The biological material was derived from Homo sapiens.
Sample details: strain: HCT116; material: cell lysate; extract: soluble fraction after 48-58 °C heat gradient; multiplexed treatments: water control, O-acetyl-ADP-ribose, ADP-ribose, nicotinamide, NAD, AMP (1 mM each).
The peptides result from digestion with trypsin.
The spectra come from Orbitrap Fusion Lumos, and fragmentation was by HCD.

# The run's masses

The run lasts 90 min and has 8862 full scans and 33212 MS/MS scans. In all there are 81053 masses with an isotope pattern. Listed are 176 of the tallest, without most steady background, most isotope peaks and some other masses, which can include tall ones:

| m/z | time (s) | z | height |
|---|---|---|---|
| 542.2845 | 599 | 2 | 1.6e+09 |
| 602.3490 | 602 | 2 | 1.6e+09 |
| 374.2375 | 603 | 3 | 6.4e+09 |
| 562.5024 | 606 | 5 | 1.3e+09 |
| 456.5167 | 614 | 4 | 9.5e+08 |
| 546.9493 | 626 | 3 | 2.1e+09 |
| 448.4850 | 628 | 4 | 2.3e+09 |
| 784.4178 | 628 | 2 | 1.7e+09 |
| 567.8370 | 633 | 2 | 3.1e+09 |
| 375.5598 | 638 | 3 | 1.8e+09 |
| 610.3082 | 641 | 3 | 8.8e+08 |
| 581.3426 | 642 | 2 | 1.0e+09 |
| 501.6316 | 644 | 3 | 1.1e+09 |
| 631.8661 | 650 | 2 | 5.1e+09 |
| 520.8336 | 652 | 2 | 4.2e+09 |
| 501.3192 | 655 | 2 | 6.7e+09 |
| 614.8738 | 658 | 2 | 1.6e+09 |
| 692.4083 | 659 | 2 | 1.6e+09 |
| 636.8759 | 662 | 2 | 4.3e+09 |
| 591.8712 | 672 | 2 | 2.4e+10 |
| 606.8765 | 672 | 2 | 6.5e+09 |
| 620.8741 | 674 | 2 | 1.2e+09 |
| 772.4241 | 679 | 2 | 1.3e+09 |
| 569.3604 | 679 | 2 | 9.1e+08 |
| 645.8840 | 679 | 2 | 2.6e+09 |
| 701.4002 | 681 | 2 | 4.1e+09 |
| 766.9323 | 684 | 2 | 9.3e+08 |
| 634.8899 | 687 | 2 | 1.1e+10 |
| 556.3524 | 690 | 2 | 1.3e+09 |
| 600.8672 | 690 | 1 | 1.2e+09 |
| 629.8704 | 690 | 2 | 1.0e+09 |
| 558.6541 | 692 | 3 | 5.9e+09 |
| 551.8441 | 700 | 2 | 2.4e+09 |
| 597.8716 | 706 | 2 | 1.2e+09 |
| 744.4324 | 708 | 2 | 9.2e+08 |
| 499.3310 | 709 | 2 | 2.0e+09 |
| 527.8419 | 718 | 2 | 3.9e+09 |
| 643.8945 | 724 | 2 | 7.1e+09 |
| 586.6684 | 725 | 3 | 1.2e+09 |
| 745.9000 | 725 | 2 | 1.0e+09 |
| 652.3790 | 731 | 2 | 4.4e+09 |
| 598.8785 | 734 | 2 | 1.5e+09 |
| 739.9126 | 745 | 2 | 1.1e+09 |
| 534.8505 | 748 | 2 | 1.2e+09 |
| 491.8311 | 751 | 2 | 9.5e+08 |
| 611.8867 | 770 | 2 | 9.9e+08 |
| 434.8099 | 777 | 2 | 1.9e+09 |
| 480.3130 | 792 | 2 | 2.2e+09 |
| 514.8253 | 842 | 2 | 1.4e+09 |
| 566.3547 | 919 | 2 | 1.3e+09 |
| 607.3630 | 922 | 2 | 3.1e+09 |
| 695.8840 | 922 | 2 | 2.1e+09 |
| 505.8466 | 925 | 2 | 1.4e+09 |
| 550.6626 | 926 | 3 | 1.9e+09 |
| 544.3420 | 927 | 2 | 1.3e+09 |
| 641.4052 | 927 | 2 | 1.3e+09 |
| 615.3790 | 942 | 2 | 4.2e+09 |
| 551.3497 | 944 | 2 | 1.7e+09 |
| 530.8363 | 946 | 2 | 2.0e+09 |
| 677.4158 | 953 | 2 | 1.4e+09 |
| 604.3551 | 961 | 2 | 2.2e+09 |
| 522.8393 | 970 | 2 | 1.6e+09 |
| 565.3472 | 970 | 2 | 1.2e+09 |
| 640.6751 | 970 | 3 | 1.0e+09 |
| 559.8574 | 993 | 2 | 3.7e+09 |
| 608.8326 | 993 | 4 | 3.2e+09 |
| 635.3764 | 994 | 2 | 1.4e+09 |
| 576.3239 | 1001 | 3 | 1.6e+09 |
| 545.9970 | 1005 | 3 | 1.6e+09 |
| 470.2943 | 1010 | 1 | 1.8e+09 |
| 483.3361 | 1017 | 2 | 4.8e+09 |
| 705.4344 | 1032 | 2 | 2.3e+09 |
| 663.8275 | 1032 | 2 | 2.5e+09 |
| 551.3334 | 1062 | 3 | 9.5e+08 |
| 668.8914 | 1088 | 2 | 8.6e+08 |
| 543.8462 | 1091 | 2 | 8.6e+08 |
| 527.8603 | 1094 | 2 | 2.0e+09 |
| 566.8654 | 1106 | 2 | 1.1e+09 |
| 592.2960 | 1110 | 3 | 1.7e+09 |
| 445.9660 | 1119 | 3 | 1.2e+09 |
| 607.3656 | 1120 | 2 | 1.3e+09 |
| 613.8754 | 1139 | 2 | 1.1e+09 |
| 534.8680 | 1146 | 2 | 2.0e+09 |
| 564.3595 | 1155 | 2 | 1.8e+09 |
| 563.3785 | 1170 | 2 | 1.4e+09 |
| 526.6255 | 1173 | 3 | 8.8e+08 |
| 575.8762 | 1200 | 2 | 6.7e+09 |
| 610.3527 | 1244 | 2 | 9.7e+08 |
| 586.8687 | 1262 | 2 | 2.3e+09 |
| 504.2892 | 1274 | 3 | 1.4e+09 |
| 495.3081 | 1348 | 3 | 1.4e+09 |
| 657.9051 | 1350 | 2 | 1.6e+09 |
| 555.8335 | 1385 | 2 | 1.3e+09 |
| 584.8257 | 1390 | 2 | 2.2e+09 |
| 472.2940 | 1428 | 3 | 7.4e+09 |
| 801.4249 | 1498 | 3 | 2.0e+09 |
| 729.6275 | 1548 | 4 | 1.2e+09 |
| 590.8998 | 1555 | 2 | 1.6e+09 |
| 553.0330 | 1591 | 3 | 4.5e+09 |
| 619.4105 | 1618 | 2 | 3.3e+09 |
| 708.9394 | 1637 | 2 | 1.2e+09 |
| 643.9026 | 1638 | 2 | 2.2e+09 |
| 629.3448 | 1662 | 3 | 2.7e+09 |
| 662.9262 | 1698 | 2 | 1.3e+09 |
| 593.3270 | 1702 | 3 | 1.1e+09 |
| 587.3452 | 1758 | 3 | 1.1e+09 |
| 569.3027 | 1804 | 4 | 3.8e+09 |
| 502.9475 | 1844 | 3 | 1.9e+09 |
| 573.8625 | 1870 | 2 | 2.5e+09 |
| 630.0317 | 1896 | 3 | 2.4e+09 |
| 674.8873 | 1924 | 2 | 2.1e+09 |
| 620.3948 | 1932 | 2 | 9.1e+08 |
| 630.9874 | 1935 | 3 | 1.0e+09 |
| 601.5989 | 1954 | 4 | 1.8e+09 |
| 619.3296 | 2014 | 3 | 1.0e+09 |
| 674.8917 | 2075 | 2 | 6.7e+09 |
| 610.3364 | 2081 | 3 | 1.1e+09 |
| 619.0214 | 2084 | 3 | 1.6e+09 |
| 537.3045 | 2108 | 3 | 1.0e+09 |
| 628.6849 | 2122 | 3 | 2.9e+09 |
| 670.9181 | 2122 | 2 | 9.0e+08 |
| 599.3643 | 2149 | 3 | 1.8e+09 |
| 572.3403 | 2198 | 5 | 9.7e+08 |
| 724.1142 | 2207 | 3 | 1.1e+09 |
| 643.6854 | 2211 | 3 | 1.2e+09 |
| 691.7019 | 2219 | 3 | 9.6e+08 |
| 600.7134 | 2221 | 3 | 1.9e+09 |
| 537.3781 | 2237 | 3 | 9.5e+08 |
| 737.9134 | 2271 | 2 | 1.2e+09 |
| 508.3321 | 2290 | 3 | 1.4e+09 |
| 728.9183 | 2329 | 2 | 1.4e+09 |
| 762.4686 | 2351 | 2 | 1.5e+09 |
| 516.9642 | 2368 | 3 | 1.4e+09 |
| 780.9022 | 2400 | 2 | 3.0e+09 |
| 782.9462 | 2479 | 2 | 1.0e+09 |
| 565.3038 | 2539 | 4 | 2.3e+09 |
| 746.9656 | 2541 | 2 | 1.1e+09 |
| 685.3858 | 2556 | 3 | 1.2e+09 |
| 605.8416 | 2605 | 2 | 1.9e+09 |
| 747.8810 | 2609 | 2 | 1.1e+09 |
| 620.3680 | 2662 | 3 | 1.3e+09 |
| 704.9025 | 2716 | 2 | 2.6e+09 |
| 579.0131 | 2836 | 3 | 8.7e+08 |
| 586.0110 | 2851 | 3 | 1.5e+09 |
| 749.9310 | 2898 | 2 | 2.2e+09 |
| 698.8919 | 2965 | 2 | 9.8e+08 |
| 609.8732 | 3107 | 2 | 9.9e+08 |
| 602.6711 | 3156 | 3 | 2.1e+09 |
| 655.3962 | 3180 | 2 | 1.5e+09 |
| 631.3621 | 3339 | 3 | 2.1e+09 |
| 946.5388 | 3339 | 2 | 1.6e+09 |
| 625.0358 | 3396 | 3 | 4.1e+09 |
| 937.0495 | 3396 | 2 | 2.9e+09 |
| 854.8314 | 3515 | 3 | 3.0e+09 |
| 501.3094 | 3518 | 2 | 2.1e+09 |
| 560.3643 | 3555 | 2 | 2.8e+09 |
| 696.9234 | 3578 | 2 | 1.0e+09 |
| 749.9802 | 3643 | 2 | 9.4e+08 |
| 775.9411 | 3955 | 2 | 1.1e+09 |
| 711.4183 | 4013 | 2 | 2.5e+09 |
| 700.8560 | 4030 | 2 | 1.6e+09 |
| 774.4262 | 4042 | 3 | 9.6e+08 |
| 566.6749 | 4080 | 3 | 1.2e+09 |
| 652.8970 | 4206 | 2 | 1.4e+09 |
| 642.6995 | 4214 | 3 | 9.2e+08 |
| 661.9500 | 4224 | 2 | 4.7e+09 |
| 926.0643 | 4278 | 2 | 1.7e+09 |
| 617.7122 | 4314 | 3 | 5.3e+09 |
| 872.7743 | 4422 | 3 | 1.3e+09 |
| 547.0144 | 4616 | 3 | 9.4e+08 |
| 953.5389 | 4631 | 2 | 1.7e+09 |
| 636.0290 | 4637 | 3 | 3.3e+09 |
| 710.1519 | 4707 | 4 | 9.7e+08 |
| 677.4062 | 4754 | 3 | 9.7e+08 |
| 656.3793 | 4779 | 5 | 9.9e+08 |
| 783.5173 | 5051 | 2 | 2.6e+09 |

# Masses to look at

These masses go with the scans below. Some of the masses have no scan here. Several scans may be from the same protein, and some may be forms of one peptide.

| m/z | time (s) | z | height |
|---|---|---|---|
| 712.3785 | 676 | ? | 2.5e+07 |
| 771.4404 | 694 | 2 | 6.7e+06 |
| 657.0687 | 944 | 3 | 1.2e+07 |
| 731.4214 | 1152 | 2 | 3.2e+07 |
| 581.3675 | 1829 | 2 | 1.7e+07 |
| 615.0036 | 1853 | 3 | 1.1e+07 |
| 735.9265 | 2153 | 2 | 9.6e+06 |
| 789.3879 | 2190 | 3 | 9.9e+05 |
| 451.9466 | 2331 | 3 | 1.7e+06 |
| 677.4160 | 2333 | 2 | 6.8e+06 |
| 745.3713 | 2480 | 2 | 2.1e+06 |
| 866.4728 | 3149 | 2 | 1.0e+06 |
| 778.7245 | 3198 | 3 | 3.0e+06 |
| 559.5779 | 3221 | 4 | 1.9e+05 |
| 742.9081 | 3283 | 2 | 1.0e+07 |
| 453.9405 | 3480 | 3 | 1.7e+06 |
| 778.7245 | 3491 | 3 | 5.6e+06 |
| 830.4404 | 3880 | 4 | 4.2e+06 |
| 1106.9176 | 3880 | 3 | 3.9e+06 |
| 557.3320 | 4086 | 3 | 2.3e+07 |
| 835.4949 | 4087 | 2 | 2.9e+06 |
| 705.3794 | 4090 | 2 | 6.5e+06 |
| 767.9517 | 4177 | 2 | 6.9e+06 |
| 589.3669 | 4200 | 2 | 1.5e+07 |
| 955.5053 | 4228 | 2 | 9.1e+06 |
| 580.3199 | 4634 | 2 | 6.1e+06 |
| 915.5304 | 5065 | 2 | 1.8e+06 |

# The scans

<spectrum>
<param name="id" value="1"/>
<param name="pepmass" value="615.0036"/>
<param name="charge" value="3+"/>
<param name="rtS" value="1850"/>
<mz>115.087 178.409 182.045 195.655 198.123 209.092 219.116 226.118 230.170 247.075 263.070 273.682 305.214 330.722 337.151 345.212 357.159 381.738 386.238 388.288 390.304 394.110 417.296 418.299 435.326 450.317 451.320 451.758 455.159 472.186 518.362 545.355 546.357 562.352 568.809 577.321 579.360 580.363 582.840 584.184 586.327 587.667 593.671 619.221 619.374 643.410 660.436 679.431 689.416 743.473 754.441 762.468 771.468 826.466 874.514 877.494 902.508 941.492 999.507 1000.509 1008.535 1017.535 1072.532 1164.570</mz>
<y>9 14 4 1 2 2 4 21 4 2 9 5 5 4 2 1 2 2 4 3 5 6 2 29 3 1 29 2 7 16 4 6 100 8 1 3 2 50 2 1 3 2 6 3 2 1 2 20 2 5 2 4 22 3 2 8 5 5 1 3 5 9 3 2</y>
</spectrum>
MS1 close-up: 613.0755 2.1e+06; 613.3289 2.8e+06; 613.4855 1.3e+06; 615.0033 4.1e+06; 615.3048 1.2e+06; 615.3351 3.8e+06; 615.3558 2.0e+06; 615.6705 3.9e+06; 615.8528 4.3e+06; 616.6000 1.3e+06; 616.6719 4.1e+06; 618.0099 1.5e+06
Plausible peptides: {"[+304.2071]-IQPQMDM[+15.9949]VEK[+304.2071]": "99%"}
Assigned peaks: 198.12 is int. QP-CO | 226.12 is int. QP | 247.08 is int. MD | 263.07 is int. DM[+15.9949] | 305.21 is tag ion | 357.16 is int. PQM | 390.30 is a1 | 394.11 is int. MDM[+15.9949] | 418.30 is b1 | 451.32 is y1 | 472.19 is int. PQMD | 518.36 is a2 | 546.36 is b2 | 562.35 is y2-H2O | 580.36 is y2 | 593.67 is precursor-CH4SO³⁺ | 619.22 is int. PQMDM[+15.9949] | 643.41 is b3 | 679.43 is y3 | 743.47 is a4 | 754.44 is b4-NH3 | 762.47 is y4-CH4SO | 771.47 is b4 | 826.47 is y4 | 874.51 is a5 | 877.49 is y5-CH4SO | 902.51 is b5 | 941.49 is y5 | 1000.51 is b6-NH3 | 1008.54 is y6-CH4SO | 1017.54 is b6 | 1072.53 is y6 | 1164.57 is b7

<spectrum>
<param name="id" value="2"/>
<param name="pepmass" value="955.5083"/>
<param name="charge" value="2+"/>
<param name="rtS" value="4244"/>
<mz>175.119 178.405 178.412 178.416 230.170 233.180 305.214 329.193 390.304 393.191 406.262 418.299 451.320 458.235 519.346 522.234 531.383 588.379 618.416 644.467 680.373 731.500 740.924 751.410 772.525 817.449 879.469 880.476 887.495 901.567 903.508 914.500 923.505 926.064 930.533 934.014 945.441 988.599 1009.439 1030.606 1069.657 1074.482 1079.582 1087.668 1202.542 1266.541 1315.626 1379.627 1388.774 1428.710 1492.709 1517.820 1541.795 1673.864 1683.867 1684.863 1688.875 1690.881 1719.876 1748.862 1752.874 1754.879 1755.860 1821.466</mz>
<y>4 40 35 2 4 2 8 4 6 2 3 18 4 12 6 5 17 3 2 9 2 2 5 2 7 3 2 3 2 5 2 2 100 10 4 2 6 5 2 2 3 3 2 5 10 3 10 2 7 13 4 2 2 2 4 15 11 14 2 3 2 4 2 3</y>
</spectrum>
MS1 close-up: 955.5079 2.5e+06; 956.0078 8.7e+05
Plausible peptides: {"[+304.2071]-LLIQESVWDEAM[+15.9949]R": "99%"}
Assigned peaks: 175.12 is y1 | 305.21 is tag ion | 329.19 is y3-CH4SO | 390.30 is a1 | 393.19 is y3 | 418.30 is b1 | 458.24 is y4-CH4SO | 522.23 is y4 | 531.38 is b2 | 644.47 is b3 | 772.53 is b4 | 901.57 is b5 | 923.51 is precursor-CH4SO²⁺ | 945.44 is y8-CH4SO | 988.60 is b6 | 1009.44 is y8 | 1069.66 is b7-H2O | 1074.48 is y9-CH4SO | 1087.67 is b7 | 1202.54 is y10-CH4SO | 1266.54 is y10 | 1315.63 is y11-CH4SO | 1379.63 is y11 | 1388.77 is b9 | 1428.71 is y12-CH4SO | 1492.71 is y12 | 1517.82 is b10

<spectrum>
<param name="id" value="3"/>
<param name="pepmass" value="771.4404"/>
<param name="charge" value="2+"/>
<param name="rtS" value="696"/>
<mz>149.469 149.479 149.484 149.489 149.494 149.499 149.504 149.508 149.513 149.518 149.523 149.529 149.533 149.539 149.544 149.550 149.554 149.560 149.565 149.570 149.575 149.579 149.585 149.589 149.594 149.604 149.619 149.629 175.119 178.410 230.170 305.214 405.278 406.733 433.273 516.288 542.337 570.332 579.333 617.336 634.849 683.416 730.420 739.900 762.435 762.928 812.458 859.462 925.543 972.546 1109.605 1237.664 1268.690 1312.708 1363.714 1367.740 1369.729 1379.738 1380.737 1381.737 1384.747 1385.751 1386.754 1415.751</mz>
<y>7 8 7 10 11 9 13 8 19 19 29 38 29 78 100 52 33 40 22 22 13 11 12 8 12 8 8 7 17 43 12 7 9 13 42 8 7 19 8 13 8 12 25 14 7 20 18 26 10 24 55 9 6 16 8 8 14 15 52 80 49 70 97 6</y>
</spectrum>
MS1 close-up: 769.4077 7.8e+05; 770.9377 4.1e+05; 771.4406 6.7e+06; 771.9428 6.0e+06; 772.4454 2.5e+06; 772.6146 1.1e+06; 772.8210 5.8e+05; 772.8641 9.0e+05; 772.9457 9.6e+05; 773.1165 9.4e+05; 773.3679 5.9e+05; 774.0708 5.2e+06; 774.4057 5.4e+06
Plausible peptides: {"[+304.2071]-QHLEITGGQVR": "99%"}
Assigned peaks: 175.12 is y1 | 305.21 is tag ion | 405.28 is a1 | 433.27 is b1 | 516.29 is y5 | 542.34 is a2 | 570.33 is b2 | 617.34 is y6 | 634.85 is b9²⁺ | 683.42 is b3 | 730.42 is y7 | 762.44 is precursor-H2O²⁺ | 762.93 is precursor-NH3²⁺ | 812.46 is b4 | 859.46 is y8 | 925.54 is b5 | 972.55 is y9 | 1109.61 is y10 | 1268.69 is b9

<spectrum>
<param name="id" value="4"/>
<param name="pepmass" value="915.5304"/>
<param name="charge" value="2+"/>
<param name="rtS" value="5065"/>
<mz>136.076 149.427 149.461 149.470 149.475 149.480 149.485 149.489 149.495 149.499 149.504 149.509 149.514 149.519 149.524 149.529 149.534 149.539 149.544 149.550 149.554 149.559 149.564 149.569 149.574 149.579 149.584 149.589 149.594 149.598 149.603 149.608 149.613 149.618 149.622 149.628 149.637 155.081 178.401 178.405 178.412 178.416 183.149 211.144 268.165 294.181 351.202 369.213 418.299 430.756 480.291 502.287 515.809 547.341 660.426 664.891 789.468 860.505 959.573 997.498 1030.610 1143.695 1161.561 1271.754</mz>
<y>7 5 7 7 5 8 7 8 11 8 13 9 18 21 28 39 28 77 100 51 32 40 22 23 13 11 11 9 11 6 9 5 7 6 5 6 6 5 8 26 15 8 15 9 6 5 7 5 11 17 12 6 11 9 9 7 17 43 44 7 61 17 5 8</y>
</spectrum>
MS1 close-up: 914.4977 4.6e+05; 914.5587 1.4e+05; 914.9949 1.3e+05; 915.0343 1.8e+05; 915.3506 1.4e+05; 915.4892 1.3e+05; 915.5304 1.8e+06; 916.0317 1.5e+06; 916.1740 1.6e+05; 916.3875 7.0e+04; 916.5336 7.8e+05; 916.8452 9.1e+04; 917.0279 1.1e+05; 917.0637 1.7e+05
Plausible peptides: {"[+304.2071]-IEIEAVAIQGPLTTA": "99%"}
Assigned peaks: 268.17 is int. GPL | 369.21 is int. GPLT | 418.30 is b1 | 502.29 is y5 | 547.34 is b2 | 660.43 is b3 | 789.47 is b4 | 860.51 is b5 | 959.57 is b6 | 1030.61 is b7 | 1143.70 is b8 | 1271.75 is b9

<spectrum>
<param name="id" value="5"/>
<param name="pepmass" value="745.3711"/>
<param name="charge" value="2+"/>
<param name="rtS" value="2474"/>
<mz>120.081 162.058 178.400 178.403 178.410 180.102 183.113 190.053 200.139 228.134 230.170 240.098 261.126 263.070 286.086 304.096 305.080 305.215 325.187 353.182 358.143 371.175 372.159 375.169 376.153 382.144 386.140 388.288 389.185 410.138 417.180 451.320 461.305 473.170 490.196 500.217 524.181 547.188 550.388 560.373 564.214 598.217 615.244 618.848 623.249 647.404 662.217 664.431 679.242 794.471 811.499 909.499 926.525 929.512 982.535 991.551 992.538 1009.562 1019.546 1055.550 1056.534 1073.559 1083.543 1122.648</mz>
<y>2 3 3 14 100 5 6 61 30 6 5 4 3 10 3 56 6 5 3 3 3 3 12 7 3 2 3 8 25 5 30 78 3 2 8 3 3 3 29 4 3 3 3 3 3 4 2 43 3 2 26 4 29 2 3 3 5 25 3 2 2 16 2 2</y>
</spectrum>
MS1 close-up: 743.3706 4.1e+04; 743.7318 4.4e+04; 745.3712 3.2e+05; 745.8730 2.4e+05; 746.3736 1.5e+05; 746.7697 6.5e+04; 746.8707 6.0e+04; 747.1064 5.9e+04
Plausible peptides: {"[+42.0106]-M[+15.9949]NIM[+15.9949]DFNVK[+304.2071]": "99%"}
Assigned peaks: 120.08 is Imm-F | 162.06 is a1 | 190.05 is b1 | 200.14 is int. NI-CO | 228.13 is int. NI | 240.10 is b2-CH4SO | 261.13 is int. IM[+15.9949] | 263.07 is int. M[+15.9949]D | 286.09 is b2-H2O | 304.10 is b2 | 305.22 is tag ion | 353.18 is b3-CH4SO | 375.17 is int. NIM[+15.9949] | 376.15 is int. IM[+15.9949]D | 389.19 is a3 | 410.14 is int. M[+15.9949]DF | 417.18 is b3 | 451.32 is y1 | 490.20 is int. NIM[+15.9949]D | 500.22 is b4-CH4SO | 524.18 is int. M[+15.9949]DFN | 547.19 is b4-NH3 | 550.39 is y2 | 564.21 is b4 | 615.24 is b5-CH4SO | 647.40 is y3-NH3 | 662.22 is b5-NH3 | 664.43 is y3 | 679.24 is b5 | 794.47 is y4-NH3 | 811.50 is y4 | 909.50 is y5-NH3 | 926.53 is y5 | 1009.56 is y6-CH4SO | 1055.55 is y6-H2O | 1056.53 is y6-NH3 | 1073.56 is y6 | 1122.65 is y7-CH4SO

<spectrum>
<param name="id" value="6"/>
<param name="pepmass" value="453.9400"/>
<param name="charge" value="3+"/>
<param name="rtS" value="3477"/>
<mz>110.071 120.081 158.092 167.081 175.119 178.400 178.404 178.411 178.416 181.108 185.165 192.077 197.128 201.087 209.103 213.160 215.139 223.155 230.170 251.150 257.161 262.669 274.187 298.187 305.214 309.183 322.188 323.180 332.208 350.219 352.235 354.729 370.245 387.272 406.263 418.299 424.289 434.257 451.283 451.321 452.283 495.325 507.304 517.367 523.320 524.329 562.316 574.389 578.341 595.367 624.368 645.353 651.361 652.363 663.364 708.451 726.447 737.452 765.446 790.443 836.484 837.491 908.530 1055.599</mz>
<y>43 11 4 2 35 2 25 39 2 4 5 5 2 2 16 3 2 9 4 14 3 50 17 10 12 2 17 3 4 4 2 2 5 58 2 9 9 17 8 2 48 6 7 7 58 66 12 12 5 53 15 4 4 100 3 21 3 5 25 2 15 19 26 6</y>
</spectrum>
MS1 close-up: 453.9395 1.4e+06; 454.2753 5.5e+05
Plausible peptides: {"[+304.2071]-FAELAHLVR": "99%"}
Assigned peaks: 110.07 is Imm-H | 120.08 is Imm-F | 158.09 is y1-NH3 | 175.12 is y1 | 181.11 is int. AH-CO | 185.17 is int. LV-CO | 201.09 is int. AE | 209.10 is int. AH | 213.16 is int. LV | 223.16 is int. HL-CO | 251.15 is int. HL | 257.16 is y2-NH3 | 262.67 is y4²⁺ | 274.19 is y2 | 298.19 is y5²⁺ | 305.21 is tag ion | 322.19 is int. LAH | 350.22 is int. HLV | 354.73 is y6²⁺ | 370.25 is y3-NH3 | 387.27 is y3 | 424.29 is a1 | 452.28 is b1 | 495.33 is a2 | 507.30 is y4-NH3 | 523.32 is b2 | 524.33 is y4 | 578.34 is y5-NH3 | 595.37 is y5 | 624.37 is a3 | 652.36 is b3 | 708.45 is y6 | 737.45 is a4 | 765.45 is b4 | 836.48 is b5 | 837.49 is y7 | 908.53 is y8

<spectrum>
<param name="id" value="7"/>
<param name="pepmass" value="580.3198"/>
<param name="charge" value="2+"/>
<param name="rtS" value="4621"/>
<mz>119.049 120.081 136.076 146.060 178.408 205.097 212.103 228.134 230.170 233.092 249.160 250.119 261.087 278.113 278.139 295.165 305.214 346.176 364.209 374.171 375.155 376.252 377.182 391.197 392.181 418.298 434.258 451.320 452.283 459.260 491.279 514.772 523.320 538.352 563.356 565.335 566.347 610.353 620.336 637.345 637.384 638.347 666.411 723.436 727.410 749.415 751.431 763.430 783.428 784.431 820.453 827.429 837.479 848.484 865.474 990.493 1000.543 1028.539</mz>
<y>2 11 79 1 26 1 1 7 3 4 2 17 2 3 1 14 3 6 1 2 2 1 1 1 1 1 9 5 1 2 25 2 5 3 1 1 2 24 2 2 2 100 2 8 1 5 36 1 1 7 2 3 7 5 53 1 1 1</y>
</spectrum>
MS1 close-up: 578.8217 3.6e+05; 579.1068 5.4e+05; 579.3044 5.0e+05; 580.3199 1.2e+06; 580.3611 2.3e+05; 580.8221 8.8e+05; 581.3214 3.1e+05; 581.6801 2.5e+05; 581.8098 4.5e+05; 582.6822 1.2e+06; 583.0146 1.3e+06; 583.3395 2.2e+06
Plausible peptides: {"[+304.2071]-EGFINYL": "99%"}
Assigned peaks: 120.08 is Imm-F | 136.08 is Imm-Y | 205.10 is int. GF | 228.13 is int. IN | 250.12 is int. NY-CO | 278.11 is int. NY | 295.17 is y2 | 305.21 is tag ion | 391.20 is y3-H2O | 392.18 is y3-NH3 | 434.26 is b1 | 491.28 is b2 | 610.35 is a3 | 620.34 is b3-H2O | 638.35 is b3 | 723.44 is a4 | 751.43 is b4 | 837.48 is a5 | 865.47 is b5 | 1000.54 is a6 | 1028.54 is b6

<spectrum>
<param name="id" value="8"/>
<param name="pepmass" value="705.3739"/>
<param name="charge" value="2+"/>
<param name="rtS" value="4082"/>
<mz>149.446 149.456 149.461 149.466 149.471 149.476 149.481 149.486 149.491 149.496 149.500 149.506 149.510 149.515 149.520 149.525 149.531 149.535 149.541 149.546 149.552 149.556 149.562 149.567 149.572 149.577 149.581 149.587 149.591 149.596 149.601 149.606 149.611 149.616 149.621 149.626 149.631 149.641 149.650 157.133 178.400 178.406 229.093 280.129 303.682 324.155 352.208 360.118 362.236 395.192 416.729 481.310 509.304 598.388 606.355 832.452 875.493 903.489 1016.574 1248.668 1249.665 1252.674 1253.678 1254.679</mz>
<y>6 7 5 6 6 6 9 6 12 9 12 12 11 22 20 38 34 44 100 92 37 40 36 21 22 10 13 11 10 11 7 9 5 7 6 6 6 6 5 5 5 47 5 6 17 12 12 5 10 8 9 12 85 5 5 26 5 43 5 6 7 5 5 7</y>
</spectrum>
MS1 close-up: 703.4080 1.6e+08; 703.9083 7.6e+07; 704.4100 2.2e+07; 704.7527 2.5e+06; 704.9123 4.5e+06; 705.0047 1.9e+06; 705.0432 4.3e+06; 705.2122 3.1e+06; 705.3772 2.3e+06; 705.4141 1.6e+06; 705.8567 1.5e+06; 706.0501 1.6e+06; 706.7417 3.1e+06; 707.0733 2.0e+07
Plausible peptides: {"[+304.2071]-GFPPEAINNF": "99%"}
Assigned peaks: 280.13 is y2 | 362.24 is b1 | 481.31 is a2 | 509.30 is b2 | 606.36 is b3 | 832.45 is b5 | 875.49 is a6 | 903.49 is b6 | 1016.57 is b7

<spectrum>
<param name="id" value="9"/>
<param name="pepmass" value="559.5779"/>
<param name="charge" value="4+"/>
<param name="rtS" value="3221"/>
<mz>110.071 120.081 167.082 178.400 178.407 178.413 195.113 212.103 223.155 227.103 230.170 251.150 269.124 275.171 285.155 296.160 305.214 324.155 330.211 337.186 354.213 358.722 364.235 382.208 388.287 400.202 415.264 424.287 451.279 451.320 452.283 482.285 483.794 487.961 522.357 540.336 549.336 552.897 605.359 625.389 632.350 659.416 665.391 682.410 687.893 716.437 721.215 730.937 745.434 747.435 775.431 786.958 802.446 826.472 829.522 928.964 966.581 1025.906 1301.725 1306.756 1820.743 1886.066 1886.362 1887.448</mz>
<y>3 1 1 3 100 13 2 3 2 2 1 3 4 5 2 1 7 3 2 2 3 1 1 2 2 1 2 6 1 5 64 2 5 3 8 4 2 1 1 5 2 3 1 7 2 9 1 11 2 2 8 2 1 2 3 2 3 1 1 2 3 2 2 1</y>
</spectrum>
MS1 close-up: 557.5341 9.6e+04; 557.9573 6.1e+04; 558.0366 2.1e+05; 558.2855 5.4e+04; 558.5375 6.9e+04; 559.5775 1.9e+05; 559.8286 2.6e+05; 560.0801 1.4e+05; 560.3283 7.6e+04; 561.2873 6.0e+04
Plausible peptides: {"[+304.2071]-FPPEPNGILHIGHAK[+304.2071]": "99%"}
Assigned peaks: 110.07 is Imm-H | 120.08 is Imm-F | 195.11 is int. PP | 212.10 is int. PN | 223.16 is int. LH-CO | 227.10 is int. PE | 251.15 is int. LH | 269.12 is int. PNG | 285.16 is int. NGI | 305.21 is tag ion | 324.16 is int. PPE | 330.21 is y3²⁺ | 358.72 is y4²⁺ | 364.24 is int. ILH | 382.21 is int. PNGI | 415.26 is y5²⁺ | 424.29 is a1 | 451.32 is y1 | 452.28 is b1 | 483.79 is y6²⁺ | 522.36 is y2 | 540.34 is y7²⁺ | 549.34 is b2 | 625.39 is y9²⁺ | 632.35 is int. PNGILH | 659.42 is y3 | 682.41 is y10²⁺ | 716.44 is y4 | 730.94 is y11²⁺ | 747.44 is a4 | 775.43 is b4 | 829.52 is y5 | 966.58 is y6

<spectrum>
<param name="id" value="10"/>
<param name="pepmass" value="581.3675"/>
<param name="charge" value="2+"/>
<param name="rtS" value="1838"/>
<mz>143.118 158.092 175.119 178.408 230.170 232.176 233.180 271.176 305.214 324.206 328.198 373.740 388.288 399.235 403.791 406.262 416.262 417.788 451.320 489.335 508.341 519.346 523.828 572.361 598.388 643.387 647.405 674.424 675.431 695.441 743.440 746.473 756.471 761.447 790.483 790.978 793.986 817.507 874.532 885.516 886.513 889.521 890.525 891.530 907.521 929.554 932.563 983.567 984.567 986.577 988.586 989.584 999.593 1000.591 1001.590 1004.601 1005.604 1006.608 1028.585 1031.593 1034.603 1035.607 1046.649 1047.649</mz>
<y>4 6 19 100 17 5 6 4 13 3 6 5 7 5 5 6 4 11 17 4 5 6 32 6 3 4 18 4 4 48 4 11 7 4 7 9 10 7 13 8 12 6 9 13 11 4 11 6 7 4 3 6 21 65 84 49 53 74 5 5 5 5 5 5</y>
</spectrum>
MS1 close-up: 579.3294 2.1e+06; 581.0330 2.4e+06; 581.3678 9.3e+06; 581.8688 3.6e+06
Plausible peptides: {"[+304.2071]-TLQVAGLR": "90%"}
Assigned peaks: 158.09 is y1-NH3 | 175.12 is y1 | 271.18 is y2-NH3 | 305.21 is tag ion | 328.20 is y3-NH3 | 399.24 is y4-NH3 | 406.26 is b1 | 416.26 is y4 | 519.35 is b2 | 572.36 is precursor-H2O²⁺ | 643.39 is y6 | 647.41 is b3 | 746.47 is b4 | 756.47 is y7 | 817.51 is b5 | 874.53 is b6

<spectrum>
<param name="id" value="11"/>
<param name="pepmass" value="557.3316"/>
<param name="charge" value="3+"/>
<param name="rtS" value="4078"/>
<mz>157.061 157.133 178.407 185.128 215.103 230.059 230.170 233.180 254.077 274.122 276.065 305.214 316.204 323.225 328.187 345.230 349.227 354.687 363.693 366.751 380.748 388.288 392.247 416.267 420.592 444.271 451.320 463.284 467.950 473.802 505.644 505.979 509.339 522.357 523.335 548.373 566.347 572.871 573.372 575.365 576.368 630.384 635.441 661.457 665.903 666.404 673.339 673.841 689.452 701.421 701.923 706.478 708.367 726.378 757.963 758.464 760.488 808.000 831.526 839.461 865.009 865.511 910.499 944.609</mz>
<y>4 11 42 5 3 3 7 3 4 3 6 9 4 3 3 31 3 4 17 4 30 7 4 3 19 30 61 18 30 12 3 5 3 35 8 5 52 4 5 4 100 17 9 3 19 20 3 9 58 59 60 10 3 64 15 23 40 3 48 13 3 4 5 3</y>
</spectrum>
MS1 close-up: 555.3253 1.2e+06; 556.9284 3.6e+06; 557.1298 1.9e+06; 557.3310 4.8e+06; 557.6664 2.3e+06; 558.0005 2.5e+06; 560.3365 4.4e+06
Plausible peptides: {"[+304.2071]-SALIAALC[+57.0215]DK[+304.2071]": "99%"}
Assigned peaks: 157.13 is int. AL-CO | 185.13 is int. AL | 274.12 is int. LC[+57.0215] | 276.07 is int. C[+57.0215]D | 305.21 is tag ion | 354.69 is y3-H2O²⁺ | 363.69 is y3²⁺ | 392.25 is b1 | 451.32 is y1 | 463.28 is b2 | 548.37 is a3 | 566.35 is y2 | 576.37 is b3 | 661.46 is a4 | 689.45 is b4 | 708.37 is y3-H2O | 726.38 is y3 | 760.49 is b5 | 831.53 is b6 | 839.46 is y4 | 910.50 is y5 | 944.61 is b7

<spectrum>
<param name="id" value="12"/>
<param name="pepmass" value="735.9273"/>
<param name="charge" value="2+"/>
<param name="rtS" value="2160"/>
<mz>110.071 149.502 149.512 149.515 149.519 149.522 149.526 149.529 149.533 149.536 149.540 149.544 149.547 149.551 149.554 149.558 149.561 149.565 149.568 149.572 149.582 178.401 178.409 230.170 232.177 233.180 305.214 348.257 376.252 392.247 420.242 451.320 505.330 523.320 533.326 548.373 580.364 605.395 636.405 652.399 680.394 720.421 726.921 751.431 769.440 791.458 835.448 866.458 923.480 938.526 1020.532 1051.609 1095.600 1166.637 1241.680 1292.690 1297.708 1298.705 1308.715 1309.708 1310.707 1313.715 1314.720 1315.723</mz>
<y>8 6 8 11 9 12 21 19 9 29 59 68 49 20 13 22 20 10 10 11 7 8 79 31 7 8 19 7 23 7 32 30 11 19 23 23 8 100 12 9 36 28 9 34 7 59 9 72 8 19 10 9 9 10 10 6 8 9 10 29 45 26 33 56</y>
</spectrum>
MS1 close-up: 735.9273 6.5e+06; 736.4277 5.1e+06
Plausible peptides: {"[+304.2071]-DIFPNEK[+304.2071]": "95%"}
Assigned peaks: 305.21 is tag ion | 392.25 is a1 | 420.24 is b1 | 451.32 is y1 | 505.33 is a2 | 533.33 is b2 | 580.36 is y2 | 652.40 is a3 | 680.39 is b3 | 726.92 is precursor-H2O²⁺ | 791.46 is y4 | 938.53 is y5 | 1020.53 is b6 | 1051.61 is y6

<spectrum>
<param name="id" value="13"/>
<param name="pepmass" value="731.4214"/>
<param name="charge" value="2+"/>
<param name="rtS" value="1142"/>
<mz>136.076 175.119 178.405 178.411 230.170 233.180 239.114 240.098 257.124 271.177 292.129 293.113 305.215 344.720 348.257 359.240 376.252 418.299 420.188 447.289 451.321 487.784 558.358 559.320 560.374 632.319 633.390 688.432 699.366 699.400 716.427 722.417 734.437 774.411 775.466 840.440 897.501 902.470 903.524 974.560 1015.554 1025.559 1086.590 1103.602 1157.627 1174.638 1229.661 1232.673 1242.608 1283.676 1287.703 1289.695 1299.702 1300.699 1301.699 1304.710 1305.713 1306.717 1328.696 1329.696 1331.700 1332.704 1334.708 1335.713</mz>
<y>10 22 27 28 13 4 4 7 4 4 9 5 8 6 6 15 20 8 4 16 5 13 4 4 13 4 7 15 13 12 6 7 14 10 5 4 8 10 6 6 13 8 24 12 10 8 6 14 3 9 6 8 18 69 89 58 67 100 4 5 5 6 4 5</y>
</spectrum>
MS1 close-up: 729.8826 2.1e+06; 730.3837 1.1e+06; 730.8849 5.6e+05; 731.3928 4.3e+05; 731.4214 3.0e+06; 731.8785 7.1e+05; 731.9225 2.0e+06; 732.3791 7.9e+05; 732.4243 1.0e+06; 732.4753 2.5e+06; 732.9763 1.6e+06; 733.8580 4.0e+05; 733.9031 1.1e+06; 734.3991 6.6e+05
Plausible peptides: {"[+304.2071]-AALQSQAEALR": "99%"}
Assigned peaks: 175.12 is y1 | 271.18 is y2-NH3 | 305.22 is tag ion | 348.26 is a1 | 359.24 is y3 | 376.25 is b1 | 447.29 is b2 | 559.32 is y5 | 560.37 is b3 | 688.43 is b4 | 722.42 is precursor-H2O²⁺ | 774.41 is y7 | 775.47 is b5 | 902.47 is y8 | 903.52 is b6 | 974.56 is b7 | 1015.55 is y9 | 1086.59 is y10 | 1103.60 is b8 | 1174.64 is b9

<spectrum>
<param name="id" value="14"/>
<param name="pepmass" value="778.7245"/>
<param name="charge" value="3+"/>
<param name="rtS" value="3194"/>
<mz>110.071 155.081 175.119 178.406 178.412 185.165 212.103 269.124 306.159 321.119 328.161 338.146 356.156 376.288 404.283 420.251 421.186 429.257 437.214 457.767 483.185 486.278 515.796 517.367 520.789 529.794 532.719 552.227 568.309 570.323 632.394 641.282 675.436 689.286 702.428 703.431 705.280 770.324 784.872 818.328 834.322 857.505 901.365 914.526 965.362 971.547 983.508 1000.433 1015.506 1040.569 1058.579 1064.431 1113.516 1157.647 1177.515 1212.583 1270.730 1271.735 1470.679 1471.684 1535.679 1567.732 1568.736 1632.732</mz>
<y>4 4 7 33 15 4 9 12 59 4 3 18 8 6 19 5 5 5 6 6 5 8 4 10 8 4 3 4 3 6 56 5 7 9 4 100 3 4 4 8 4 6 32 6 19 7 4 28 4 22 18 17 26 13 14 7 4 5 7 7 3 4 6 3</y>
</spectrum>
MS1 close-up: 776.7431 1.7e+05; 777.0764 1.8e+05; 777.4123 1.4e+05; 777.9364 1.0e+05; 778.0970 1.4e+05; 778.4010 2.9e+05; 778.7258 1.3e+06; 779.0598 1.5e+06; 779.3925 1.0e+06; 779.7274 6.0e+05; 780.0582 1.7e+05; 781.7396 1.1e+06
Plausible peptides: {"[+304.2071]-VLDAPGGGSVLVM[+15.9949]EHMDMR": "95%"}
Assigned peaks: 110.07 is Imm-H | 155.08 is int. PG | 175.12 is y1 | 212.10 is int. PGG | 269.12 is int. PGGG | 306.16 is y2 | 356.16 is int. PGGGS | 376.29 is a1 | 404.28 is b1 | 421.19 is y3 | 483.19 is y7²⁺ | 517.37 is b2 | 532.72 is y8²⁺ | 552.23 is y4 | 632.39 is b3 | 675.44 is a4 | 689.29 is y5 | 703.43 is b4 | 818.33 is y6 | 857.51 is b6 | 901.37 is y7-CH4SO | 914.53 is b7 | 965.36 is y7 | 971.55 is b8 | 1000.43 is y8-CH4SO | 1040.57 is b9-H2O | 1058.58 is b9 | 1064.43 is y8 | 1113.52 is y9-CH4SO | 1157.65 is b10 | 1177.52 is y9 | 1212.58 is y10-CH4SO | 1270.73 is b11 | 1271.74 is b11 isotope | 1470.68 is y14-CH4SO | 1471.68 is y14-CH4SO isotope | 1567.73 is y15-CH4SO | 1568.74 is y15-CH4SO isotope

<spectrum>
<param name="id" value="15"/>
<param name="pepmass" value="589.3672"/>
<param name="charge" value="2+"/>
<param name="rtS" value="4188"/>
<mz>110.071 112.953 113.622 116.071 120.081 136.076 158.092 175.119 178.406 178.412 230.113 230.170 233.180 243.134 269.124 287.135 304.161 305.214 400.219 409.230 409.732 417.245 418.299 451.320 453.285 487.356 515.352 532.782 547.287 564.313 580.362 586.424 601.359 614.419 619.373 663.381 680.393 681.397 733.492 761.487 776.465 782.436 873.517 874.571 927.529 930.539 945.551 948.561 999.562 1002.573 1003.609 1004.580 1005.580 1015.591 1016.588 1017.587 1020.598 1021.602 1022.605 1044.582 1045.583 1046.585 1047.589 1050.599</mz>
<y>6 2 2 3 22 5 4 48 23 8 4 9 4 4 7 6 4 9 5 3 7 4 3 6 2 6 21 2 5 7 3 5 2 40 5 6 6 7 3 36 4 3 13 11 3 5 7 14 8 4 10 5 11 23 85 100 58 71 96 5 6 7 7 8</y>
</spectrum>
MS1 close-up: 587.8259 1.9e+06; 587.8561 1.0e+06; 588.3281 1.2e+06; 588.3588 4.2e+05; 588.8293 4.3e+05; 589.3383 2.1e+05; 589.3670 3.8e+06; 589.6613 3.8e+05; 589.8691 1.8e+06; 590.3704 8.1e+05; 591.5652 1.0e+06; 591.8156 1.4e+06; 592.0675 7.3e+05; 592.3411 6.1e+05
Plausible peptides: {"[+304.2071]-PIVFIER": "90%", "[+304.2071]-PLVFLER": "5%"}
The I/L forms fit the peaks equally well.
Assigned peaks (top candidate): 120.08 is Imm-F | 158.09 is y1-NH3 | 175.12 is y1 | 287.14 is y2-NH3 | 304.16 is y2 | 305.21 is tag ion | 400.22 is y3-NH3 | 417.25 is y3 | 487.36 is a2 | 515.35 is b2 | 547.29 is y4-NH3 | 564.31 is y4 | 580.36 is precursor-H2O²⁺ | 586.42 is a3 | 614.42 is b3 | 663.38 is y5 | 733.49 is a4 | 761.49 is b4 | 776.47 is y6 | 874.57 is b5 | 1003.61 is b6

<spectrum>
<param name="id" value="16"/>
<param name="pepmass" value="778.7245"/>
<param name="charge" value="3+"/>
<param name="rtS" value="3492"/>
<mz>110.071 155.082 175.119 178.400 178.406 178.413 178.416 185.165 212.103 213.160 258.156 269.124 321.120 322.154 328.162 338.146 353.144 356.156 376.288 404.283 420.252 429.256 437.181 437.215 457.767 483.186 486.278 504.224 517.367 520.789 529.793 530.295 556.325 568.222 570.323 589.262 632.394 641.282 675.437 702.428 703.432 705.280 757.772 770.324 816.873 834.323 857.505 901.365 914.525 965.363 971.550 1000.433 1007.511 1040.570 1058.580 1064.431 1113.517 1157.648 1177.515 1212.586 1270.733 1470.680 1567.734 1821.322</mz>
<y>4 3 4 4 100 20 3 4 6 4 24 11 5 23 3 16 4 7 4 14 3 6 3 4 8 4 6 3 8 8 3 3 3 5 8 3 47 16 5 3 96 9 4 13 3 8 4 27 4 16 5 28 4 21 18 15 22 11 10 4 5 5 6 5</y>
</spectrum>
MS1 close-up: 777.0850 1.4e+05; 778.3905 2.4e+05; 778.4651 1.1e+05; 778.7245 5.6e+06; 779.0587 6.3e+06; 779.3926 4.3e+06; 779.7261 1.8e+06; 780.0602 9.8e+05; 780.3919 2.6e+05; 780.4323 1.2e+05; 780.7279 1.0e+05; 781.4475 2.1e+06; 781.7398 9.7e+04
The same precursor as scan 14, but 5 min later. A modification may sit on another residue here, which would move the fragments between the two sites. Shared peaks include scan 14's b9, b10, b11, y1, y7, y7²⁺, y8 and y9.
Plausible peptides: {"[+304.2071]-VLDAPGGGSVLVMEHMDM[+15.9949]R": "99%"}
Assigned peaks: 110.07 is Imm-H | 155.08 is int. PG | 175.12 is y1 | 185.17 is int. VL-CO | 212.10 is int. PGG | 213.16 is int. VL | 258.16 is y2-CH4SO | 269.12 is int. PGGG | 322.15 is y2 | 353.14 is y5²⁺ | 356.16 is int. PGGGS | 376.29 is a1 | 404.28 is b1 | 437.18 is y3 | 483.19 is y7²⁺ | 504.22 is y4-CH4SO | 517.37 is b2 | 568.22 is y4 | 589.26 is y9²⁺ | 632.39 is b3 | 641.28 is y5-CH4SO | 675.44 is a4 | 703.43 is b4 | 705.28 is y5 | 770.32 is y6-CH4SO | 834.32 is y6 | 857.51 is b6 | 901.37 is y7-CH4SO | 914.53 is b7 | 965.36 is y7 | 971.55 is b8 | 1000.43 is y8-CH4SO | 1040.57 is b9-H2O | 1058.58 is b9 | 1064.43 is y8 | 1113.52 is y9-CH4SO | 1157.65 is b10 | 1177.52 is y9 | 1212.59 is y10-CH4SO | 1270.73 is b11 | 1470.68 is y14-CH4SO | 1567.73 is y15-CH4SO

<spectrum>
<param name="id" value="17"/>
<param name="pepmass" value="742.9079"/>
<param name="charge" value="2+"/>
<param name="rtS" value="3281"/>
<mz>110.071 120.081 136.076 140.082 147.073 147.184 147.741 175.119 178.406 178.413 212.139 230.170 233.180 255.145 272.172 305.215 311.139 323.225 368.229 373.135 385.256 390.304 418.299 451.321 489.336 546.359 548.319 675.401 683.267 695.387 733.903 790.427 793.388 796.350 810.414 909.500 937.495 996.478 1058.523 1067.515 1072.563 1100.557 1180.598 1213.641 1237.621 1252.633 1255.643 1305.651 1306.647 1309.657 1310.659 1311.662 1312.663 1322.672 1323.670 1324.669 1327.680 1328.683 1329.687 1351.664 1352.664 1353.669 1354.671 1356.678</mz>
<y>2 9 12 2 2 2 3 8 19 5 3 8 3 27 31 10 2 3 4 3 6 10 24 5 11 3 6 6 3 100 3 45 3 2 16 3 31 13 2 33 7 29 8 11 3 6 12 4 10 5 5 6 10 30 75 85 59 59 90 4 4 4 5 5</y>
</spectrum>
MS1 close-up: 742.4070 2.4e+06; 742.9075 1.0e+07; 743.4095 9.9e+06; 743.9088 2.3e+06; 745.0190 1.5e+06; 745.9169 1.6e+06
Plausible peptides: {"[+304.2071]-LAGEDFYIPR": "99%"}
Assigned peaks: 120.08 is Imm-F | 136.08 is Imm-Y | 175.12 is y1 | 255.15 is y2-NH3 | 272.17 is y2 | 305.22 is tag ion | 311.14 is int. FY | 368.23 is y3-NH3 | 373.14 is int. AGED | 385.26 is y3 | 390.30 is a1 | 418.30 is b1 | 489.34 is b2 | 546.36 is b3 | 548.32 is y4 | 675.40 is b4 | 695.39 is y5 | 733.90 is precursor-H2O²⁺ | 790.43 is b5 | 793.39 is y6-NH3 | 810.41 is y6 | 909.50 is a6 | 937.50 is b6 | 996.48 is y8 | 1067.52 is y9 | 1072.56 is a7 | 1100.56 is b7 | 1213.64 is b8

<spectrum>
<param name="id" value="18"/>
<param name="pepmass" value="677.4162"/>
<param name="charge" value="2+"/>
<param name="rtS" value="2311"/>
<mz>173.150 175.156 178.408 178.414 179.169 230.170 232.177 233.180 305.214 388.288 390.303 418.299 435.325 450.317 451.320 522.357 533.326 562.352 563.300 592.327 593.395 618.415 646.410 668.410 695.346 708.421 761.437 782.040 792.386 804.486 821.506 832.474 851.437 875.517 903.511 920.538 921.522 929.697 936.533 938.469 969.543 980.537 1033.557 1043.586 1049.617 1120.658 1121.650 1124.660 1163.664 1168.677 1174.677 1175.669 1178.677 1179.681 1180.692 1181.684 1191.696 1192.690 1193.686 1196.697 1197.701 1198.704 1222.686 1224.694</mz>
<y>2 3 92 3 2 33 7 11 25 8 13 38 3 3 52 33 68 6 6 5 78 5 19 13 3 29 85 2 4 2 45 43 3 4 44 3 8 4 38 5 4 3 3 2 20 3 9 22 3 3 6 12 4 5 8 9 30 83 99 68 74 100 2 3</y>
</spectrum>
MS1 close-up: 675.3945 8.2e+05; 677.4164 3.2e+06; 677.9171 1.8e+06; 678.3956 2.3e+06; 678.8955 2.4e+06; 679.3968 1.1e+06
Plausible peptides: {"[+304.2071]-LDLDAAK[+304.2071]": "99%"}
Assigned peaks: 305.21 is tag ion | 390.30 is a1 | 418.30 is b1 | 451.32 is y1 | 522.36 is y2 | 533.33 is b2 | 593.40 is y3 | 618.42 is a3 | 646.41 is b3 | 668.41 is precursor-H2O²⁺ | 708.42 is y4 | 761.44 is b4 | 804.49 is y5-NH3 | 821.51 is y5 | 832.47 is b5 | 875.52 is a6 | 903.51 is b6 | 936.53 is y6

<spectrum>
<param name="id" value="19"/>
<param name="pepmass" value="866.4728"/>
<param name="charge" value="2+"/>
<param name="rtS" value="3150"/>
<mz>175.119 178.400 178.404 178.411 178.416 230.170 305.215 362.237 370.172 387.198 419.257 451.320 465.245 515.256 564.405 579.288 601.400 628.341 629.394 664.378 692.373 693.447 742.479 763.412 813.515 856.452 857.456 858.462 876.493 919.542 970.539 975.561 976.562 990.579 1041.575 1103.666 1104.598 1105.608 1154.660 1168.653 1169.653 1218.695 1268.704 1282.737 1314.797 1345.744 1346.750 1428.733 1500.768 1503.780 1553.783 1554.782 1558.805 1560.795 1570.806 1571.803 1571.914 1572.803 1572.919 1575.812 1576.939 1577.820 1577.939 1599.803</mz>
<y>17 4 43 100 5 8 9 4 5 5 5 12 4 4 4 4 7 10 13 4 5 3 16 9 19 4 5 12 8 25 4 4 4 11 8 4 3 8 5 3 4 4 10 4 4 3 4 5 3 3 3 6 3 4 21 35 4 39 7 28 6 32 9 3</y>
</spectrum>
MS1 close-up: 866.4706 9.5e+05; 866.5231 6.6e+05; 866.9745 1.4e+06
Plausible peptides: {"[+304.2071]-C[+57.0215]NLALVELQPDR": "90%"}
Assigned peaks: 175.12 is y1 | 305.22 is tag ion | 370.17 is y3-NH3 | 387.20 is y3 | 465.25 is b1 | 515.26 is y4 | 579.29 is b2 | 628.34 is y5 | 664.38 is a3 | 692.37 is b3 | 763.41 is b4 | 856.45 is y7 | 876.49 is b5 | 975.56 is b6 | 976.56 is b6 isotope | 1104.60 is b7 | 1345.74 is b9 | 1346.75 is b9 isotope

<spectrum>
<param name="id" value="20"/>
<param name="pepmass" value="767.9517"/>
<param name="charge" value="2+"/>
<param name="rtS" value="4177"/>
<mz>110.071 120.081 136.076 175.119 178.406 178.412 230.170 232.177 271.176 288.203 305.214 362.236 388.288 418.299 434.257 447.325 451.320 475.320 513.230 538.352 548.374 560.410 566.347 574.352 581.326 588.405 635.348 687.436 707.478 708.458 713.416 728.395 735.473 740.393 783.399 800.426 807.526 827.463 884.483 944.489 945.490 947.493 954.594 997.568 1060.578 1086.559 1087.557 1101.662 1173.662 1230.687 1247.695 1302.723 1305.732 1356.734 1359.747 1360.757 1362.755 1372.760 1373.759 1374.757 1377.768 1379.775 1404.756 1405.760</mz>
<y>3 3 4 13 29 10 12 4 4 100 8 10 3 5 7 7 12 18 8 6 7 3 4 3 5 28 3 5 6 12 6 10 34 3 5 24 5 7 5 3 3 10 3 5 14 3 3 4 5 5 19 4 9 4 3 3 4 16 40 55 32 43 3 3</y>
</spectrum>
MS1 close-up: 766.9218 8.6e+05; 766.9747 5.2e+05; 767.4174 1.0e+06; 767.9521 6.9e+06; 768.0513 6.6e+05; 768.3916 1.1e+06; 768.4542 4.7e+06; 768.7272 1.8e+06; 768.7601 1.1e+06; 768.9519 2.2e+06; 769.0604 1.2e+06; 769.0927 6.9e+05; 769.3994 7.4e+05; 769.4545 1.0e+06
Plausible peptides: no peptide assigned
Seems to contain ions of: [+304.2071]-EFFVGLSK[+304.2071], 2+, precursor 767.96. Ions: 451.32 is y1 | 538.35 is y2 | 581.33 is b2 | 708.46 is y4 | 728.40 is b3 | 807.53 is y5 | 827.46 is b4 | 884.48 is b5 | 954.59 is y6 | 997.57 is b6 | 1101.66 is y7

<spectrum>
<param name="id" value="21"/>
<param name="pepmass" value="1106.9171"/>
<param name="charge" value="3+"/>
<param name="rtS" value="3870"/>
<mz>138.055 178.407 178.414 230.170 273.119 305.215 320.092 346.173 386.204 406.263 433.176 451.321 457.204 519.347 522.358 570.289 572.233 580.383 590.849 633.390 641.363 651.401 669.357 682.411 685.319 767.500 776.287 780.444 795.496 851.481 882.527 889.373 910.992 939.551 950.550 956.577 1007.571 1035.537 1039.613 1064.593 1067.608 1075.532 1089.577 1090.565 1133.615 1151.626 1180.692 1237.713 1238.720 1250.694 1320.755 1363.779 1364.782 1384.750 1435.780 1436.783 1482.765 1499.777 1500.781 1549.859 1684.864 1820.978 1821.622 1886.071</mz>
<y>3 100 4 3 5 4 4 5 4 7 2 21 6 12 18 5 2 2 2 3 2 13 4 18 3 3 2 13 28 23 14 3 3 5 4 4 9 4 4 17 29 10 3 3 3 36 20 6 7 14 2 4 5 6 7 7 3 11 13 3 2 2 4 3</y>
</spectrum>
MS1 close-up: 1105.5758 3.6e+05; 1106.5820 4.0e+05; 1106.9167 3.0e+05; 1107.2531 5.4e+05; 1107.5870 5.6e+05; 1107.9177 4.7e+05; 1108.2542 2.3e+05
Plausible peptides: {"[+304.2071]-TIYISGQIGM[+15.9949]DPSSGQLVSGGVAEEAK[+304.2071]": "99%"}
Assigned peaks: 273.12 is int. SGQ | 305.22 is tag ion | 320.09 is int. GM[+15.9949]D | 386.20 is int. ISGQ | 406.26 is b1 | 433.18 is int. IGM[+15.9949]D | 451.32 is y1 | 457.20 is int. PSSGQ | 519.35 is b2 | 522.36 is y2 | 570.29 is int. PSSGQL | 633.39 is y3-H2O | 651.40 is y3 | 682.41 is b3 | 767.50 is a4 | 780.44 is y4 | 795.50 is b4 | 851.48 is y5 | 882.53 is b5 | 939.55 is b6 | 950.55 is y6 | 1007.57 is y7 | 1039.61 is a7 | 1064.59 is y8 | 1067.61 is b7 | 1133.62 is y9-H2O | 1151.63 is y9 | 1180.69 is b8 | 1237.71 is b9 | 1238.72 is b9 isotope | 1250.69 is y10 | 1320.76 is b10-CH4SO | 1363.78 is y11 | 1364.78 is y11 isotope | 1384.75 is b10 | 1435.78 is b11-CH4SO | 1436.78 is b11-CH4SO isotope | 1499.78 is b11 | 1500.78 is b11 isotope

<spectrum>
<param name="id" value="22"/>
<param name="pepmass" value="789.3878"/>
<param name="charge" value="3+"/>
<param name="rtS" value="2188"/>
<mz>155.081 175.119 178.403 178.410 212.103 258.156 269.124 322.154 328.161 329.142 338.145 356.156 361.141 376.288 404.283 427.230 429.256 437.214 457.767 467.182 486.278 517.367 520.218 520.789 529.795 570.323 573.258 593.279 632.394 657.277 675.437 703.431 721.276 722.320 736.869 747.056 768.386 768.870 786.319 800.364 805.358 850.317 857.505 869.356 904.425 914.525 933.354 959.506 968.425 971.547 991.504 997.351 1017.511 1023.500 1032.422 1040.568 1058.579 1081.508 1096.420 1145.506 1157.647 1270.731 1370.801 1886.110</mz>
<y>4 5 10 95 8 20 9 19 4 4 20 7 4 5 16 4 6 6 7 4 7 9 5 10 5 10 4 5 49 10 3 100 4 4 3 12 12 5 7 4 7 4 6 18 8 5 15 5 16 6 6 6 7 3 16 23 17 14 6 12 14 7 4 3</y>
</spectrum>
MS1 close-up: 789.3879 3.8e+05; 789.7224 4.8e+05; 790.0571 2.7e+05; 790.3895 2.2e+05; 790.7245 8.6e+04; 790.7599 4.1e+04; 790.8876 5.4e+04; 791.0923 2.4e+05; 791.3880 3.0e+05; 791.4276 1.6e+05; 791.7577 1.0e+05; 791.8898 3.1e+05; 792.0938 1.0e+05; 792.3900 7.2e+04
Against scan 14, this peptide measures about 31.99 Da heavier. The peaks in common include that scan's b4, b6, b7, b8, b9, b10, b11 and y1. Moved by the same mass: that scan's y2 to 338.15, y5 to 721.28, y6 to 850.32, y7 to 997.35, y8 to 1096.42.
Plausible peptides: {"[+304.2071]-VLDAPGGGSVLVM[+15.9949]EHMDM[+31.9898]R": "85%"}
Assigned peaks: 155.08 is int. PG | 175.12 is y1 | 212.10 is int. PGG | 269.12 is int. PGGG | 338.15 is y2 | 356.16 is int. PGGGS | 361.14 is y5²⁺ | 376.29 is a1 | 404.28 is b1 | 517.37 is b2 | 632.39 is b3 | 675.44 is a4 | 703.43 is b4 | 721.28 is y5 | 850.32 is y6 | 857.51 is b6 | 914.53 is b7 | 933.35 is y7-CH4SO | 971.55 is b8 | 997.35 is y7 | 1032.42 is y8-CH4SO | 1040.57 is b9-H2O | 1058.58 is b9 | 1096.42 is y8 | 1145.51 is y9-CH4SO | 1157.65 is b10 | 1270.73 is b11

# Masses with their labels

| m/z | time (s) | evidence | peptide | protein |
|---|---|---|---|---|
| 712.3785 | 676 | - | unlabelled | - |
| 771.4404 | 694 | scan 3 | [+304.2071]-QHLEITGGQVR | QARS1 |
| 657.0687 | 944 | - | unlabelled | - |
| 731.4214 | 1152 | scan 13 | [+304.2071]-AALQSQAEALR | IRGQ |
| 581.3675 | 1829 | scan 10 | [+304.2071]-TLQVAGLR | ALDH16A1 |
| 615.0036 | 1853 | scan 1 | [+304.2071]-IQPQMDM[+15.9949]VEK[+304.2071] | FN3KRP |
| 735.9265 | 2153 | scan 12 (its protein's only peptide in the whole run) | [+304.2071]-DIFPNEK[+304.2071] | ERCC6L (rests on one peptide) |
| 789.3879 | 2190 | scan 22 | [+304.2071]-VLDAPGGGSVLVM[+15.9949]EHMDM[+31.9898]R | FN3KRP |
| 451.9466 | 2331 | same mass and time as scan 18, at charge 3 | [+304.2071]-LDLDAAK[+304.2071] | SH3GLB1 |
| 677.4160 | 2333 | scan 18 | [+304.2071]-LDLDAAK[+304.2071] | SH3GLB1 |
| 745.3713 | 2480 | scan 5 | [+42.0106]-M[+15.9949]NIM[+15.9949]DFNVK[+304.2071] | SH3GLB1 |
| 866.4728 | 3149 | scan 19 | [+304.2071]-C[+57.0215]NLALVELQPDR | SPINT1 |
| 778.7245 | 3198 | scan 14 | [+304.2071]-VLDAPGGGSVLVM[+15.9949]EHMDMR | FN3KRP |
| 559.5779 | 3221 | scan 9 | [+304.2071]-FPPEPNGILHIGHAK[+304.2071] | QARS1 |
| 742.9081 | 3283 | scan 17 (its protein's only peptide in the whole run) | [+304.2071]-LAGEDFYIPR | MOCOS (rests on one peptide) |
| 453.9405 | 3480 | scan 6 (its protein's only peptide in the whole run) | [+304.2071]-FAELAHLVR | HTT (rests on one peptide) |
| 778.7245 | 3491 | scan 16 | [+304.2071]-VLDAPGGGSVLVMEHMDM[+15.9949]R | FN3KRP |
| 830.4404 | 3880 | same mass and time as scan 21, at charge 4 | [+304.2071]-TIYISGQIGM[+15.9949]DPSSGQLVSGGVAEEAK[+304.2071] | RIDA |
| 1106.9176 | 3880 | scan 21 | [+304.2071]-TIYISGQIGM[+15.9949]DPSSGQLVSGGVAEEAK[+304.2071] | RIDA |
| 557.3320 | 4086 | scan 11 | [+304.2071]-SALIAALC[+57.0215]DK[+304.2071] | IRGQ |
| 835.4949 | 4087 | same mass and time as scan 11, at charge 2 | [+304.2071]-SALIAALC[+57.0215]DK[+304.2071] | IRGQ |
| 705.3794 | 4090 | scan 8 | [+304.2071]-GFPPEAINNF | QARS1 |
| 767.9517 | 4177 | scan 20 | unlabelled | - |
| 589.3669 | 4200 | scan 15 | [+304.2071]-PIVFIER | QARS1 (or a close relative) |
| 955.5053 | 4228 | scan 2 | [+304.2071]-LLIQESVWDEAM[+15.9949]R | ALDH16A1 |
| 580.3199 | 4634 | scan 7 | [+304.2071]-EGFINYL | SPINT1 |
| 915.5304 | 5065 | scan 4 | [+304.2071]-IEIEAVAIQGPLTTA | RIDA |

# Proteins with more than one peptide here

- Scans 1, 14, 16 and 22: 2 peptides of Ketosamine-3-kinase (FN3KRP, Q9HA64). These scans cover residues 76-94 and 173-182 of its 309 residues.
- Scans 2 and 10: 2 peptides of Aldehyde dehydrogenase family 16 member A1 (ALDH16A1, Q8IZ83). These scans cover residues 309-321 and 644-651 of its 802 residues.
- Scans 3, 8, 9 and 15: 4 peptides of Glutamine--tRNA ligase (QARS1, P47897). These scans cover residues 255-265, 268-282, 526-535 and 610-616 of its 775 residues. 1 of the peptides could also come from a close relative.
- Scans 4 and 21: 2 peptides of 2-iminobutanoate/2-iminopropanoate deaminase (RIDA, P52758). These scans cover residues 30-56 and 121-135 of its 137 residues.
- Scans 5 and 18: 2 peptides of Endophilin-B1 (SH3GLB1, Q9Y371). These scans cover residues 1-9 and 170-176 of its 365 residues.
- Scans 7 and 19: 2 peptides of Kunitz-type protease inhibitor 1 (SPINT1, O43278). These scans cover residues 97-108 and 135-141 of its 529 residues.
- Scans 11 and 13: 2 peptides of Immunity-related GTPase family Q protein (IRGQ, Q8WZA9). These scans cover residues 21-30 and 166-176 of its 623 residues.